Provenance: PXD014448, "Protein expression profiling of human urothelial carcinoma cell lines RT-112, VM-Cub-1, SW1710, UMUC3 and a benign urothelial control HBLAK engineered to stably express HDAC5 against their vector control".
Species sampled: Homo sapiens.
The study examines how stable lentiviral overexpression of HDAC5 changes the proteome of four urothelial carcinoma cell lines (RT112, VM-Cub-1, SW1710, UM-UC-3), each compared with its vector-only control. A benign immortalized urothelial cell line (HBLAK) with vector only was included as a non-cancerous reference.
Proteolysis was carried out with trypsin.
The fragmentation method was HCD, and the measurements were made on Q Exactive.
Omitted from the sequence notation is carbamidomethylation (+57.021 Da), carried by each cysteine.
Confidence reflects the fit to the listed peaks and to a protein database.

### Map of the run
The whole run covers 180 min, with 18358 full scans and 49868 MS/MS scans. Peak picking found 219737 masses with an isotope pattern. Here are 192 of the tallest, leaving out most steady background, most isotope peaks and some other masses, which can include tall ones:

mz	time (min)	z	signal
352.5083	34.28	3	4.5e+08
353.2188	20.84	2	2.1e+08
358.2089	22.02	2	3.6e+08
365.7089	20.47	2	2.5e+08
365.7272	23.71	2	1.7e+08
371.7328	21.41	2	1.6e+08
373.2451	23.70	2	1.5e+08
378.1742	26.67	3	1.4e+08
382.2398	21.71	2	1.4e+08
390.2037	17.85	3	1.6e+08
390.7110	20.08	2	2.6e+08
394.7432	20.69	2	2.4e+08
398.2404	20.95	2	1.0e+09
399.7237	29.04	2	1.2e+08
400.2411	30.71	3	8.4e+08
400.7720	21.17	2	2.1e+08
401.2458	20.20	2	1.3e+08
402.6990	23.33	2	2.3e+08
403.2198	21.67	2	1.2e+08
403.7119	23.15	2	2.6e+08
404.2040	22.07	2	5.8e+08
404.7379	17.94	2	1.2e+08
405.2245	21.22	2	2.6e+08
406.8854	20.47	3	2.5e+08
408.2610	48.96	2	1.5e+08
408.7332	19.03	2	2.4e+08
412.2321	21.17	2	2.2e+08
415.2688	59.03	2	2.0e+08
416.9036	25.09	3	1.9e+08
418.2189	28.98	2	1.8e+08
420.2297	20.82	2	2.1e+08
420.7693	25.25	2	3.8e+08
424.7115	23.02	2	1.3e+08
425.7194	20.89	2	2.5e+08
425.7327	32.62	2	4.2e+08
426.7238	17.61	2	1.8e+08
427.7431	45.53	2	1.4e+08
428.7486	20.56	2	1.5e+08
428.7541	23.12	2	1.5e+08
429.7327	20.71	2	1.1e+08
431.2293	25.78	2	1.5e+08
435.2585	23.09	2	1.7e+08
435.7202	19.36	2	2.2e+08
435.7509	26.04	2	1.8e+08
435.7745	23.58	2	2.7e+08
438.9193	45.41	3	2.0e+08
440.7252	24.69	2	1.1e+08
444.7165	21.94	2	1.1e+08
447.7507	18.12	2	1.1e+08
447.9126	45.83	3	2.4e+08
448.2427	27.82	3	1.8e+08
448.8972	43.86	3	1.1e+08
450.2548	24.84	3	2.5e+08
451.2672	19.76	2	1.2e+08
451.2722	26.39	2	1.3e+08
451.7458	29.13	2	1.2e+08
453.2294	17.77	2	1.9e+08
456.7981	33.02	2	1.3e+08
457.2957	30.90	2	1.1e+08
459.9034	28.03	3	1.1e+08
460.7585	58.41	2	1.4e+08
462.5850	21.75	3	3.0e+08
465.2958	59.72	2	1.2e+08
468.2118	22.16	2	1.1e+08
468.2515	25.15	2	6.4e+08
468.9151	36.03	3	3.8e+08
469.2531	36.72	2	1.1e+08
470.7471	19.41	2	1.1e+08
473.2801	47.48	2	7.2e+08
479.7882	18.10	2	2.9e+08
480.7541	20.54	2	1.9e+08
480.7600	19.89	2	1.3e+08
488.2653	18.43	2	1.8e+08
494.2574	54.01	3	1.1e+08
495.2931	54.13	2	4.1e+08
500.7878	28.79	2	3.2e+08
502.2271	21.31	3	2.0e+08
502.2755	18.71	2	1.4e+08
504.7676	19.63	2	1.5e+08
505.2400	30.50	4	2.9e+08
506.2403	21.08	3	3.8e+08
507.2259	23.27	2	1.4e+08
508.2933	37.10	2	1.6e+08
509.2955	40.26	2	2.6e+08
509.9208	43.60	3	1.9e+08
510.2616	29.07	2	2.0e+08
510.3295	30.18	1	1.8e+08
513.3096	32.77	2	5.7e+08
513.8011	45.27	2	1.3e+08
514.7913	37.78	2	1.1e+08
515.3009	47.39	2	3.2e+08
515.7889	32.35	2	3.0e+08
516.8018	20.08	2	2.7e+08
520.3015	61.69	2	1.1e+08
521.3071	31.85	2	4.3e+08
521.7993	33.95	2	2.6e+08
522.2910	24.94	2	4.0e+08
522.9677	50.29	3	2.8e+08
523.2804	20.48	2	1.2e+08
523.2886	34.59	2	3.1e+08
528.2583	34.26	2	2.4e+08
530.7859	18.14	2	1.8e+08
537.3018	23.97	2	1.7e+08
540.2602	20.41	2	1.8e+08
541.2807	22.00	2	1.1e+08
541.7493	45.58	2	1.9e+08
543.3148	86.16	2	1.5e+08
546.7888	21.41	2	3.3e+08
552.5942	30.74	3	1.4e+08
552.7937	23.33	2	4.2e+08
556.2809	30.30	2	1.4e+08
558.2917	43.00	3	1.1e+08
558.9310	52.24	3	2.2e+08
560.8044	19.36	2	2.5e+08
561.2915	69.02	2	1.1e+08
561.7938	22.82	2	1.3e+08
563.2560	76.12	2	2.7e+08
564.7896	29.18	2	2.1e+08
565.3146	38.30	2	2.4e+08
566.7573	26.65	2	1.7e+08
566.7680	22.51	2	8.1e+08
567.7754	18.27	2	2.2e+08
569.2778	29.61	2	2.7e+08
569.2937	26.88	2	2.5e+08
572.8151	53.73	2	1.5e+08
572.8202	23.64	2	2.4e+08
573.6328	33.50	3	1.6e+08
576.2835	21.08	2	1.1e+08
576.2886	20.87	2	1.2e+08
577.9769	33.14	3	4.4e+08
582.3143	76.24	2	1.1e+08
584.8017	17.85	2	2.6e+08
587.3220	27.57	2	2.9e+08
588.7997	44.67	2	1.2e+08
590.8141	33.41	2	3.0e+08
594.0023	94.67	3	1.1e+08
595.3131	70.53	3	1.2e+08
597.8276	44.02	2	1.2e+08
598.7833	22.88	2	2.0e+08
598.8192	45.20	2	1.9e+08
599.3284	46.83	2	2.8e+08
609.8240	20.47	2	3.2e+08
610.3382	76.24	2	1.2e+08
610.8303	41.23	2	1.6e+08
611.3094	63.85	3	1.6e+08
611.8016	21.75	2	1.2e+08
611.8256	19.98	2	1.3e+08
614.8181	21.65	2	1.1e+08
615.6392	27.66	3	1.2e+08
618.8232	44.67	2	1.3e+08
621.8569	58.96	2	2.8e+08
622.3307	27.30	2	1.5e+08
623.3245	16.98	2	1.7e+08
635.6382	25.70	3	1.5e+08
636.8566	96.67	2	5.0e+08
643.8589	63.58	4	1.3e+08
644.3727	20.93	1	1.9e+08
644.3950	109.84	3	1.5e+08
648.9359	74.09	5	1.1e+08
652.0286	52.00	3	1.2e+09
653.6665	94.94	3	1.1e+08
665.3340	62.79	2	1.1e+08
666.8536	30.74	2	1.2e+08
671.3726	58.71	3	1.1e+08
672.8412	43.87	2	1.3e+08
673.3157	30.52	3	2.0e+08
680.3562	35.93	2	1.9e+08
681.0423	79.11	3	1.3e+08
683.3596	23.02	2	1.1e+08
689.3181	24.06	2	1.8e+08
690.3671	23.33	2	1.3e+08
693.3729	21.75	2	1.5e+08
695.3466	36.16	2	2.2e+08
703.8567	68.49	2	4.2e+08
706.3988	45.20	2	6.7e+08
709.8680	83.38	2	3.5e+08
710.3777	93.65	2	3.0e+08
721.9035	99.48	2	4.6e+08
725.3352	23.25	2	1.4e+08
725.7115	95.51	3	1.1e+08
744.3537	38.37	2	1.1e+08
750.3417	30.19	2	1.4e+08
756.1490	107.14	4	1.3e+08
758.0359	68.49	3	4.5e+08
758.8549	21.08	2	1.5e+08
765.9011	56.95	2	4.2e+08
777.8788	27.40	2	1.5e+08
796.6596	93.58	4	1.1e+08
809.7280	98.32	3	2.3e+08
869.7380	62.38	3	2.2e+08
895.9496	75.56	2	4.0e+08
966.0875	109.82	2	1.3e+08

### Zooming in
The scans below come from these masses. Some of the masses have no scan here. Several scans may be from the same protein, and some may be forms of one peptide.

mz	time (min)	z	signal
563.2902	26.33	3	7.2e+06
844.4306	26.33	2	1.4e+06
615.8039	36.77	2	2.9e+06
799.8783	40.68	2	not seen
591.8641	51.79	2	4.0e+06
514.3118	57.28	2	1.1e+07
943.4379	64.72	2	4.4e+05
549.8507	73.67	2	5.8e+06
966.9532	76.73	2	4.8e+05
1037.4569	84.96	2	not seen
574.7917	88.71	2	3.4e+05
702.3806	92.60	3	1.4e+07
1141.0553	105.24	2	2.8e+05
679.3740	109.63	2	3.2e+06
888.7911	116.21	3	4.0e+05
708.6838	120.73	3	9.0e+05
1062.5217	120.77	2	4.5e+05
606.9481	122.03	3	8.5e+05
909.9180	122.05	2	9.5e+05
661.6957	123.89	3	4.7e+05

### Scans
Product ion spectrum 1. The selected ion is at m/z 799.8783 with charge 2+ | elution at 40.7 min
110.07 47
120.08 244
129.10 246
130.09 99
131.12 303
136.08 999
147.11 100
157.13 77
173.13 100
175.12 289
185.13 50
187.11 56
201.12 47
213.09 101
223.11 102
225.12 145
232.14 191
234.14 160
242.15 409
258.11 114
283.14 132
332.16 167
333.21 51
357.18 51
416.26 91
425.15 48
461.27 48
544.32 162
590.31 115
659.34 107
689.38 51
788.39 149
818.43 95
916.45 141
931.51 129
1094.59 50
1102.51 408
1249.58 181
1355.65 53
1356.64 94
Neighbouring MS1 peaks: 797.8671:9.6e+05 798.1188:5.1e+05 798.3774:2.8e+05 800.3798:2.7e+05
Peak labels: 120.08 is Imm-F, 136.08 is Imm-Y, 157.13 is int AL-CO, 175.12 is y1, 185.13 is int AL, 187.11 is b2, 232.14 is y2, 242.15 is int ALG, 258.11 is int EQ, 332.16 is b3-H2O, 416.26 is y4, 544.32 is y5, 659.34 is y6, 788.39 is y7, 916.45 is y8, 1102.51 is y10, 1249.58 is y11
First choice: VSYFGEQEDQALGR
Chance of being right: 99%

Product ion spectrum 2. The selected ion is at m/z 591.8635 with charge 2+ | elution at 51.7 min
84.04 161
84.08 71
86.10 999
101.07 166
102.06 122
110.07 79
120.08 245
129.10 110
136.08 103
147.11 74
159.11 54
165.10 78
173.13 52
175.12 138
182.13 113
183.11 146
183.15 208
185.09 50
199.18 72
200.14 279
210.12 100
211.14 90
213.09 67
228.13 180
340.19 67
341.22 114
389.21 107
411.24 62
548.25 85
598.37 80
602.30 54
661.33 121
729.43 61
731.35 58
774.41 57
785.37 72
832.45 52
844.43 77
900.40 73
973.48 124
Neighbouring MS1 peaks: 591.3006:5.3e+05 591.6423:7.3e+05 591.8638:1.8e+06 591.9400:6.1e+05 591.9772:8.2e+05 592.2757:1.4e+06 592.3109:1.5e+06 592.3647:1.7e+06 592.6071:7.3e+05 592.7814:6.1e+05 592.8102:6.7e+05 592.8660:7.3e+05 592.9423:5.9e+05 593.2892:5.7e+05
Peak labels: 84.04 is Imm-Q-NH3, 84.08 is Imm-K-NH3, 86.10 is Imm-L/I, 101.07 is a1, 129.10 is y1-H2O, 147.11 is y1, 200.14 is a2, 210.12 is b2-H2O, 228.13 is b2, 341.22 is b3, 389.21 is y3, 729.43 is y6
First choice: QVIINLINQK
Chance of being right: 99%

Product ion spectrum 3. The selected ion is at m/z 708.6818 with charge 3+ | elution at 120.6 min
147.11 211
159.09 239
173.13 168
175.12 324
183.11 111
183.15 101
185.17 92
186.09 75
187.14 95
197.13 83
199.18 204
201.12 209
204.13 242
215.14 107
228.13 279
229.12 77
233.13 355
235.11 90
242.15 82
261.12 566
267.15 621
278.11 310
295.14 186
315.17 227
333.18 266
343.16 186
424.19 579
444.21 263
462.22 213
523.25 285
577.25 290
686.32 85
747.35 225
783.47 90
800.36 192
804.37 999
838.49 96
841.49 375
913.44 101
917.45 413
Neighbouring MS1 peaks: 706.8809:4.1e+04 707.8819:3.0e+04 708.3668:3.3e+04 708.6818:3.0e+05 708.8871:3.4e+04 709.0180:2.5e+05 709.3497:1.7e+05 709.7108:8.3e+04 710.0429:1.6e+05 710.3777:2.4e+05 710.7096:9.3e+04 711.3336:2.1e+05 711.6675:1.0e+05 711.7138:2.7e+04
Peak labels: 147.11 is y1, 201.12 is int LD-CO, 204.13 is y2, 228.13 is int NI, 229.12 is int LD, 233.13 is int PY-CO, 261.12 is int PY, 267.15 is a2, 278.11 is int YN, 295.14 is b2, 315.17 is y3-H2O, 333.18 is y3, 343.16 is int GGLD, 424.19 is int PYY, 444.21 is y4-H2O, 462.22 is y4, 523.25 is int PYYV, 577.25 is y5, 686.32 is int PYYVY, 747.35 is y7, 800.36 is int PYYVYN, 804.37 is y8, 917.45 is y9
First choice: FFPYYVYNIIGGLDEEGK
Chance of being right: 99%

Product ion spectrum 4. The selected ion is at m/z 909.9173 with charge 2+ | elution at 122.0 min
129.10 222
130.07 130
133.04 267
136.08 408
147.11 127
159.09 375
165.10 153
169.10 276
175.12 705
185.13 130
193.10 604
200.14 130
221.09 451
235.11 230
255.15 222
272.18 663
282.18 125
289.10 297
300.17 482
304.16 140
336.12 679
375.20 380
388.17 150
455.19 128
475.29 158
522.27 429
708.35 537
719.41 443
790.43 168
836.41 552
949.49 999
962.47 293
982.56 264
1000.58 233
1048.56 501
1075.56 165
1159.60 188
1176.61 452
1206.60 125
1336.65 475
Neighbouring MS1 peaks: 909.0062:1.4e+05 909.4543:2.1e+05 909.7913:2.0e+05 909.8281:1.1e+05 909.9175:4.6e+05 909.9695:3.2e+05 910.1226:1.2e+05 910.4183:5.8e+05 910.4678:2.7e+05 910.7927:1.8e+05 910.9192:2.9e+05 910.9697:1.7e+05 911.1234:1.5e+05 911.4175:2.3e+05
Peak labels: 133.04 is Imm-C(cam), 136.08 is Imm-Y, 159.09 is Imm-W, 175.12 is y1, 193.10 is a2, 221.09 is b2, 289.10 is int CQ, 304.16 is y2, 336.12 is b3, 375.20 is y3, 388.17 is int CQV, 522.27 is y4, 708.35 is y5, 836.41 is y6, 949.49 is y7, 1048.56 is y8, 1176.61 is y9, 1336.65 is y10
First choice: GYDFCQVLQWFAER
Chance of being right: 99%

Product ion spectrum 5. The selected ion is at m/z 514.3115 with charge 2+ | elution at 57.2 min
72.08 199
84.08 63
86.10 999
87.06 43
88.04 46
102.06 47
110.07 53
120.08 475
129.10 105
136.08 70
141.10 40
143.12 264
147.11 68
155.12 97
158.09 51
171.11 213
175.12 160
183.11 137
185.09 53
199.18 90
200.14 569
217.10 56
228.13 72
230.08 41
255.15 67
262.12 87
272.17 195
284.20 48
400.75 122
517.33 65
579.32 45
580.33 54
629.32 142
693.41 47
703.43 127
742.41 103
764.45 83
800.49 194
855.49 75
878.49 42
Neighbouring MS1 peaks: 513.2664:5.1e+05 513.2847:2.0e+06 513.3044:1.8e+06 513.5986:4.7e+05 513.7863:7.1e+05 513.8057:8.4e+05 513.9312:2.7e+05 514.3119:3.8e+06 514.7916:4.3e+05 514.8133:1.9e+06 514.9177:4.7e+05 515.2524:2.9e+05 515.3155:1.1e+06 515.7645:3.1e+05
Peak labels: 72.08 is Imm-V, 84.08 is Imm-K-NH3, 86.10 is Imm-L/I, 87.06 is a1, 129.10 is y1-H2O, 143.12 is int GL-CO, 147.11 is y1, 171.11 is int GL, 185.09 is int PS, 200.14 is a2, 228.13 is b2, 284.20 is int GLL, 400.75 is y8(2+), 517.33 is y5, 703.43 is y7, 800.49 is y8
First choice: NLPSVSGLLK
Chance of being right: 90%

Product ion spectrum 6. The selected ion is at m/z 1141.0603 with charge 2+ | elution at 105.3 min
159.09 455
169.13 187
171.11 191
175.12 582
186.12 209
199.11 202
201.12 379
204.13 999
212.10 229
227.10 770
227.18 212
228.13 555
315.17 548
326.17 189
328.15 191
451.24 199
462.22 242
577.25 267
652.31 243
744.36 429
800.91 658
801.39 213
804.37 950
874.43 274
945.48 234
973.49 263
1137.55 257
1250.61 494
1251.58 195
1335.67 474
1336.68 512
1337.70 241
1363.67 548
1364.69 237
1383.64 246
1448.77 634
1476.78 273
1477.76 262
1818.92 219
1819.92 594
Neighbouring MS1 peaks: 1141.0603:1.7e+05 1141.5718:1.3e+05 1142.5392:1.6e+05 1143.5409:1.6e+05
Against scan 3, the neutral mass is about 157.08 Da heavier. The peaks in common include that scan's y2, y4, y5 and y8.
Peak labels: 186.12 is y2-H2O, 204.13 is y2, 228.13 is int IGG, 315.17 is y3-H2O, 451.24 is b3, 462.22 is y4, 577.25 is y5, 804.37 is y8, 874.43 is b6, 973.49 is b7, 1251.58 is b9, 1336.68 is a10, 1364.69 is b10, 1477.76 is b11, 1819.92 is b15
First choice: RFFPYYVYN(+0.98)IIGGLDEEGK
Chance of being right: 60%
Other contenders: RFFPYYVYNIIGGLDEEGK selected as M+1 (15%)
The 1 Da shift has two readings: isotope or deamidation.

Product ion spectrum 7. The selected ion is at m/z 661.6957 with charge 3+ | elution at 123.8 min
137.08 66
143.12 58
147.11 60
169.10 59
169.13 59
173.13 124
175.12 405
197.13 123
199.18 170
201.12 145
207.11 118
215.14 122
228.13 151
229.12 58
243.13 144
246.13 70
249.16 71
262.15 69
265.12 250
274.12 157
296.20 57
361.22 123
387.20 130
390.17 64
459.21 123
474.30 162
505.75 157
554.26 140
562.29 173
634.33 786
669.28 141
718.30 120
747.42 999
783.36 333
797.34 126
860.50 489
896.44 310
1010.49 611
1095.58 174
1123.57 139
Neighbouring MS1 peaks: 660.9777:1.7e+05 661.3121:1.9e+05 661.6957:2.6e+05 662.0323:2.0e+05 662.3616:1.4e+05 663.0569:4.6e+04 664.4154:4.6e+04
Peak labels: 169.10 is int PA, 169.13 is int VP-CO, 175.12 is y1, 197.13 is int VP, 228.13 is int LN, 246.13 is int IC-CO, 262.15 is y2, 274.12 is int IC, 361.22 is y3, 387.20 is int LIC, 474.30 is y4, 505.75 is b9(2+), 562.29 is b10(2+), 634.33 is y5, 747.42 is y6, 783.36 is b7, 860.50 is y7, 896.44 is b8, 1010.49 is b9, 1123.57 is b10
First choice: DDERVPALNLLICLVSR
Chance of being right: 99%

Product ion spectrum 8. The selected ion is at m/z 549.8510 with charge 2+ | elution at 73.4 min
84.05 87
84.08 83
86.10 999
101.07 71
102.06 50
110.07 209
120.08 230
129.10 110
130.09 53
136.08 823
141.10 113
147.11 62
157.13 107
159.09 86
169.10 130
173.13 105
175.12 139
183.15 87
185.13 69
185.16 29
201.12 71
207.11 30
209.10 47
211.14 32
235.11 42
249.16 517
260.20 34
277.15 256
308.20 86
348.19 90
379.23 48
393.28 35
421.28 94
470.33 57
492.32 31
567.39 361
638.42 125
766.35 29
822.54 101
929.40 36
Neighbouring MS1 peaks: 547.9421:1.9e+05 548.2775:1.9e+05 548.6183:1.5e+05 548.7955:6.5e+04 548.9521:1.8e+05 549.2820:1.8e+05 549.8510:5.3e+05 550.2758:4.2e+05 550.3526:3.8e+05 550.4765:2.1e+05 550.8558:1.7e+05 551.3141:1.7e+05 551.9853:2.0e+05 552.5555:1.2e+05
Peak labels: 84.08 is Imm-K-NH3, 86.10 is Imm-L/I, 129.10 is y1-H2O, 130.09 is y1-NH3, 136.08 is Imm-Y, 141.10 is int AP-CO, 147.11 is y1, 157.13 is int LA-CO, 169.10 is int AP, 183.15 is int PI-CO, 185.13 is int LA, 211.14 is int PI, 249.16 is a2, 260.20 is y2, 277.15 is b2, 308.20 is int PPI, 348.19 is b3, 379.23 is int IAPP, 421.28 is int PPII, 470.33 is y4, 567.39 is y5, 638.42 is y6, 822.54 is y8
First choice: YLAIAPPIIK
Chance of being right: 99%

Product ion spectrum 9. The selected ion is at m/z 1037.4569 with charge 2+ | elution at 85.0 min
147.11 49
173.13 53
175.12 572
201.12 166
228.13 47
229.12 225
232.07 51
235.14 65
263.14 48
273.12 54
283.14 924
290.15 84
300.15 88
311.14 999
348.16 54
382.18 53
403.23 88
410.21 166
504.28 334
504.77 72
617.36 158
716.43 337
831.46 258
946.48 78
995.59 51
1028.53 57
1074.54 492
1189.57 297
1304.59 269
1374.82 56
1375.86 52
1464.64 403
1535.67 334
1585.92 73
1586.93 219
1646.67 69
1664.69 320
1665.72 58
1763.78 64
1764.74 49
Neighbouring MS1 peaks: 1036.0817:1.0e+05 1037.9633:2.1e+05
Peak labels: 175.12 is y1, 201.12 is int VE-CO, 229.12 is int VE, 232.07 is int AC, 235.14 is int YV-CO, 263.14 is int YV, 273.12 is y2-NH3, 283.14 is a2, 290.15 is y2, 300.15 is int VEA, 311.14 is b2, 403.23 is y3, 410.21 is b3, 504.28 is y4, 617.36 is y5, 716.43 is y6, 831.46 is y7, 946.48 is y8, 1074.54 is y10, 1189.57 is y11, 1304.59 is y12, 1464.64 is y13, 1535.67 is y14, 1664.69 is y15, 1763.78 is y16
First choice: FYVEACDDGADDVLTIDR
Chance of being right: 99%

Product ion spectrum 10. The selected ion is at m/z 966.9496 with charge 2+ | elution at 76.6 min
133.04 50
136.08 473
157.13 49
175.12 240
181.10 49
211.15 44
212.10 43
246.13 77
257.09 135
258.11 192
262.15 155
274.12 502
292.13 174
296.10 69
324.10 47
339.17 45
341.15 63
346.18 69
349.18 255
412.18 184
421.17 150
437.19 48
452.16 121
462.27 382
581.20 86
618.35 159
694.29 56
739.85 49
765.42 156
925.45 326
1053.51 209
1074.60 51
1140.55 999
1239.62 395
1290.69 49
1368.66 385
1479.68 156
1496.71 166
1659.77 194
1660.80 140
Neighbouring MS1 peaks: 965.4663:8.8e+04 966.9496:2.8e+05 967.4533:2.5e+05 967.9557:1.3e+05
Peak labels: 133.04 is Imm-C(cam), 136.08 is Imm-Y, 175.12 is y1, 246.13 is a2, 258.11 is int QE, 262.15 is y2, 274.12 is b2, 292.13 is int YQ, 296.10 is int CY-CO, 324.10 is int CY, 349.18 is y3, 421.17 is int YQE, 437.19 is b3, 452.16 is int CYQ, 462.27 is y4, 581.20 is int CYQE, 618.35 is y6, 694.29 is b5, 739.85 is y13-H2O(2+), 765.42 is y7, 925.45 is y8, 1053.51 is y9, 1140.55 is y10, 1239.62 is y11, 1368.66 is y12, 1479.68 is y13-NH3, 1496.71 is y13, 1659.77 is y14
First choice: ICYQEVSQCFGVLSSR
Chance of being right: 99%

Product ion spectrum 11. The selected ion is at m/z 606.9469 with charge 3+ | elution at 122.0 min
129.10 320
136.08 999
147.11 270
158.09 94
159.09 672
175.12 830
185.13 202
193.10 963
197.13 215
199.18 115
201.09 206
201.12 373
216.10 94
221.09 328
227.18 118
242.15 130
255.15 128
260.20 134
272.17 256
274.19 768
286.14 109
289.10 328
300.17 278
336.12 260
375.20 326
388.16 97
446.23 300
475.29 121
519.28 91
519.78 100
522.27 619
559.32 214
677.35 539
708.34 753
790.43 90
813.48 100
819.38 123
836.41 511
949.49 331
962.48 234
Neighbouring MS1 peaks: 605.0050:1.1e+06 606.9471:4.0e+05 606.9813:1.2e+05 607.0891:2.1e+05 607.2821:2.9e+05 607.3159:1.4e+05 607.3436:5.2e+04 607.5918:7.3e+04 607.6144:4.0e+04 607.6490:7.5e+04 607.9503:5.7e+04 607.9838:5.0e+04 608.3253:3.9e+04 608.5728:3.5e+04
Same neutral mass as scan 4, in a different charge state and at about the same time. Shared peaks include that scan's b2, b3, y1, y3, y4, y5, y6 and y7.
Peak labels: 136.08 is Imm-Y, 158.09 is y1-NH3, 159.09 is Imm-W, 175.12 is y1, 193.10 is a2, 201.09 is int AE, 221.09 is b2, 242.15 is int LQ, 289.10 is int CQ, 336.12 is b3, 375.20 is y3, 388.16 is int CQV, 522.27 is y4, 708.34 is y5, 819.38 is y6-NH3, 836.41 is y6, 949.49 is y7
First choice: GYDFCQVLQWFAER
Chance of being right: 99%

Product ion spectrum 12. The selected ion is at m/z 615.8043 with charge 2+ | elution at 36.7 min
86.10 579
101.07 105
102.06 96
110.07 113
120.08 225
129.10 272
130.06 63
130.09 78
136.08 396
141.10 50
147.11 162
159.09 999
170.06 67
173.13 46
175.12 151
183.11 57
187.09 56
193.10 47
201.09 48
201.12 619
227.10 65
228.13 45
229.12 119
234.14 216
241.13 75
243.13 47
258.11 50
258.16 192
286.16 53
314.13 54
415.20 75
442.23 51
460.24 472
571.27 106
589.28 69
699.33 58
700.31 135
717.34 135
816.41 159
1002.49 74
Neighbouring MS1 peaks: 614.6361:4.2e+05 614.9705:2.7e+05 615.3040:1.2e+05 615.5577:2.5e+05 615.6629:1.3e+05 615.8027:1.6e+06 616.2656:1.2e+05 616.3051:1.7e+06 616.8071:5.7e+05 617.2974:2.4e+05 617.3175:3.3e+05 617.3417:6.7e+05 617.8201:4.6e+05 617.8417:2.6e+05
Peak labels: 86.10 is Imm-L/I, 101.07 is Imm-Q, 102.06 is Imm-E, 129.10 is y1-H2O, 130.09 is y1-NH3, 147.11 is y1, 159.09 is Imm-W, 201.12 is a2, 227.10 is int EP, 228.13 is int VQ, 229.12 is b2, 234.14 is y2, 258.11 is int QE, 258.16 is int WV-CO, 286.16 is int WV, 314.13 is int PES, 415.20 is b3, 442.23 is y4-H2O, 460.24 is y4, 571.27 is y5-H2O, 589.28 is y5, 699.33 is y6-H2O, 700.31 is y6-NH3, 717.34 is y6, 816.41 is y7, 1002.49 is y8
First choice: DIWVQEPESK
Chance of being right: 99%

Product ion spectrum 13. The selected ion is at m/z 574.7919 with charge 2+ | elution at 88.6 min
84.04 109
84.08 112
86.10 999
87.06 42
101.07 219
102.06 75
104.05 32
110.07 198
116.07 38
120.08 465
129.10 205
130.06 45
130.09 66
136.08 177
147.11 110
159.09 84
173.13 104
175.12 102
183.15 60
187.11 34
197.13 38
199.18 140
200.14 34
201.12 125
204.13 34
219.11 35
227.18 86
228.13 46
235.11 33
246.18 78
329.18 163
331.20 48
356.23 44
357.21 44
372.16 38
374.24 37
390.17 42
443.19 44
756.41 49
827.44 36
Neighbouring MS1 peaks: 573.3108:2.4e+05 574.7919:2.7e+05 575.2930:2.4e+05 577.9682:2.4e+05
Peak labels: 86.10 is Imm-L/I, 120.08 is Imm-F, 175.12 is y1, 756.41 is y6, 827.44 is y7
First choice: SSFASLFSFR
Chance of being right: 65%

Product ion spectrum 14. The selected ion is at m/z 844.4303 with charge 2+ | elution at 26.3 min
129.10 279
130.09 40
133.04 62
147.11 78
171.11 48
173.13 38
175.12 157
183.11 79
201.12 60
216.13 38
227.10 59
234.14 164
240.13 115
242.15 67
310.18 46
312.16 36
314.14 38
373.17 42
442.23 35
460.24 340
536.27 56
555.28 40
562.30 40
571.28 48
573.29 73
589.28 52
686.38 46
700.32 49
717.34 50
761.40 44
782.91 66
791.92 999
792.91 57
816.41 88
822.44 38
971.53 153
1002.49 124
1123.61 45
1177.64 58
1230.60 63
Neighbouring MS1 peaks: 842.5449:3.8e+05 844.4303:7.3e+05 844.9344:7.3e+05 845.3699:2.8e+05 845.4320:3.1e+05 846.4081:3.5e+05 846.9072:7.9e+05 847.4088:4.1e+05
Compared with scan 12, the neutral mass is about 457.25 Da heavier. Recurring here: that scan's y1, y2, y4, y5, y6, y7 and y8. Shifted by that mass: scan 12's b2 to 686.38 (b6 here).
Peak labels: 129.10 is y1-H2O, 130.09 is y1-NH3, 147.11 is y1, 173.13 is a2, 183.11 is b2-H2O, 201.12 is b2, 216.13 is y2-H2O, 227.10 is int EP, 234.14 is y2, 312.16 is b3-H2O, 314.14 is int PES, 373.17 is int EKD, 442.23 is y4-H2O, 460.24 is y4, 555.28 is b5-H2O, 571.28 is y5-H2O, 573.29 is b5, 589.28 is y5, 686.38 is b6, 700.32 is y6-NH3, 717.34 is y6, 816.41 is y7, 971.53 is b8, 1002.49 is y8, 1230.60 is y10
First choice: VTEKDIWVQEPESK
Chance of being right: 99%

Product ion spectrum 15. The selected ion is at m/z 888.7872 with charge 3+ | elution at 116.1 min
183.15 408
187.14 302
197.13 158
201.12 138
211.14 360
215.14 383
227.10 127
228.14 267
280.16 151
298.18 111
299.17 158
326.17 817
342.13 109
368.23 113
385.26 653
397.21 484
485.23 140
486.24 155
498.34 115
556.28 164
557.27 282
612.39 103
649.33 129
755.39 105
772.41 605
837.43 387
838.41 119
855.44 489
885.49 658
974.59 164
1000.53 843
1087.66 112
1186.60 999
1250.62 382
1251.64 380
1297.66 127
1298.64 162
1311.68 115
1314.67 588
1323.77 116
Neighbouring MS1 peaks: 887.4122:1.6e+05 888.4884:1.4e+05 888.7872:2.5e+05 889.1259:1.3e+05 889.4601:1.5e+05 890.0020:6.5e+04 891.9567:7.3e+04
Peak labels: 183.15 is int LP-CO, 211.14 is int LP, 228.14 is int VQ, 298.18 is y5-NH3(2+), 299.17 is int AVQ, 326.17 is int PID, 368.23 is y3-NH3, 385.26 is y3, 397.21 is int PIDA, 498.34 is y4, 612.39 is y5, 649.33 is y10-NH3(2+), 755.39 is y6-NH3, 772.41 is y6, 837.43 is b8-H2O, 838.41 is b8-NH3, 855.44 is b8, 885.49 is y7, 1000.53 is y8, 1186.60 is y9, 1251.64 is b12, 1314.67 is y10
First choice: EGKPSWGLPIDAVQWDICNLPLR
Chance of being right: 90%

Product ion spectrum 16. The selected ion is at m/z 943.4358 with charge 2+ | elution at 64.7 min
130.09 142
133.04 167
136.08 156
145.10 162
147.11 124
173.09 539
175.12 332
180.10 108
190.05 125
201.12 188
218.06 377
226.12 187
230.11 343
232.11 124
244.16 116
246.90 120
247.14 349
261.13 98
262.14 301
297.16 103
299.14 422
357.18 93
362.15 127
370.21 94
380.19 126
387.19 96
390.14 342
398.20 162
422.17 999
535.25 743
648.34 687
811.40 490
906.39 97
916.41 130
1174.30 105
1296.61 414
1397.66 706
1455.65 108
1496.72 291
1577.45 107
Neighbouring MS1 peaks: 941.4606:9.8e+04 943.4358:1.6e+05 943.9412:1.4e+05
Peak labels: 130.09 is y1-NH3, 133.04 is Imm-C(cam), 136.08 is Imm-Y, 145.10 is a2, 147.11 is y1, 173.09 is b2, 201.12 is int VT, 218.06 is int GC, 230.11 is b3, 262.14 is y2, 362.15 is a4, 390.14 is b4, 422.17 is y3, 535.25 is y4, 648.34 is y5, 811.40 is y6, 1296.61 is y11, 1397.66 is y12, 1496.72 is y13
First choice: TAGCVTGGEEIYLLCDK
Chance of being right: 99%

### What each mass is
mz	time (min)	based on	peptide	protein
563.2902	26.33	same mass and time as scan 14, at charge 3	VTEKDIWVQEPESK	MAOA
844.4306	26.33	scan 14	VTEKDIWVQEPESK	MAOA
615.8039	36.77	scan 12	DIWVQEPESK	MAOA
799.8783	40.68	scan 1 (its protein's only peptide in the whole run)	VSYFGEQEDQALGR	PADI1 (rests on one peptide)
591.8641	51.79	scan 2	QVIINLINQK	SACM1L
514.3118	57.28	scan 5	NLPSVSGLLK	MAOA
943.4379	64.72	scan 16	TAGCVTGGEEIYLLCDK	NFKB1
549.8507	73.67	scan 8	YLAIAPPIIK	DDB1
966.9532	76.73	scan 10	ICYQEVSQCFGVLSSR	DDB1
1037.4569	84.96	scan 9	FYVEACDDGADDVLTIDR	SACM1L
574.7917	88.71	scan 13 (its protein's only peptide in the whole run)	SSFASLFSFR (uncertain)	EXPH5, if the peptide is right (rests on one peptide)
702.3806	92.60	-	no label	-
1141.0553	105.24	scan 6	RFFPYYVYN(+0.98)IIGGLDEEGK (uncertain)	PSMB1, if the peptide is right
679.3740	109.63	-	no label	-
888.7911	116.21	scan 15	EGKPSWGLPIDAVQWDICNLPLR	THUMPD3
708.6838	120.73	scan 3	FFPYYVYNIIGGLDEEGK	PSMB1
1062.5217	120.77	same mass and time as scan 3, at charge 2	FFPYYVYNIIGGLDEEGK	PSMB1
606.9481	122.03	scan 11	GYDFCQVLQWFAER	EHD4
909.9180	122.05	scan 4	GYDFCQVLQWFAER	EHD4
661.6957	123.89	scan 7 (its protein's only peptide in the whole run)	DDERVPALNLLICLVSR	GEMIN2 (rests on one peptide)

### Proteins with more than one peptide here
- Scans 2 and 9: 2 peptides of Phosphatidylinositol-3-phosphatase SAC1 (SACM1L, Q9NTJ5). These scans cover residues 18-35 and 302-311 of its 587 residues.
- Scans 5, 12 and 14: 3 peptides of Amine oxidase [flavin-containing] A (MAOA, P21397). These scans cover residues 466-479 and 494-503 of its 527 residues.
- Scans 8 and 10: 2 peptides of DNA damage-binding protein 1 (DDB1, Q16531). These scans cover residues 245-254 and 724-739 of its 1140 residues.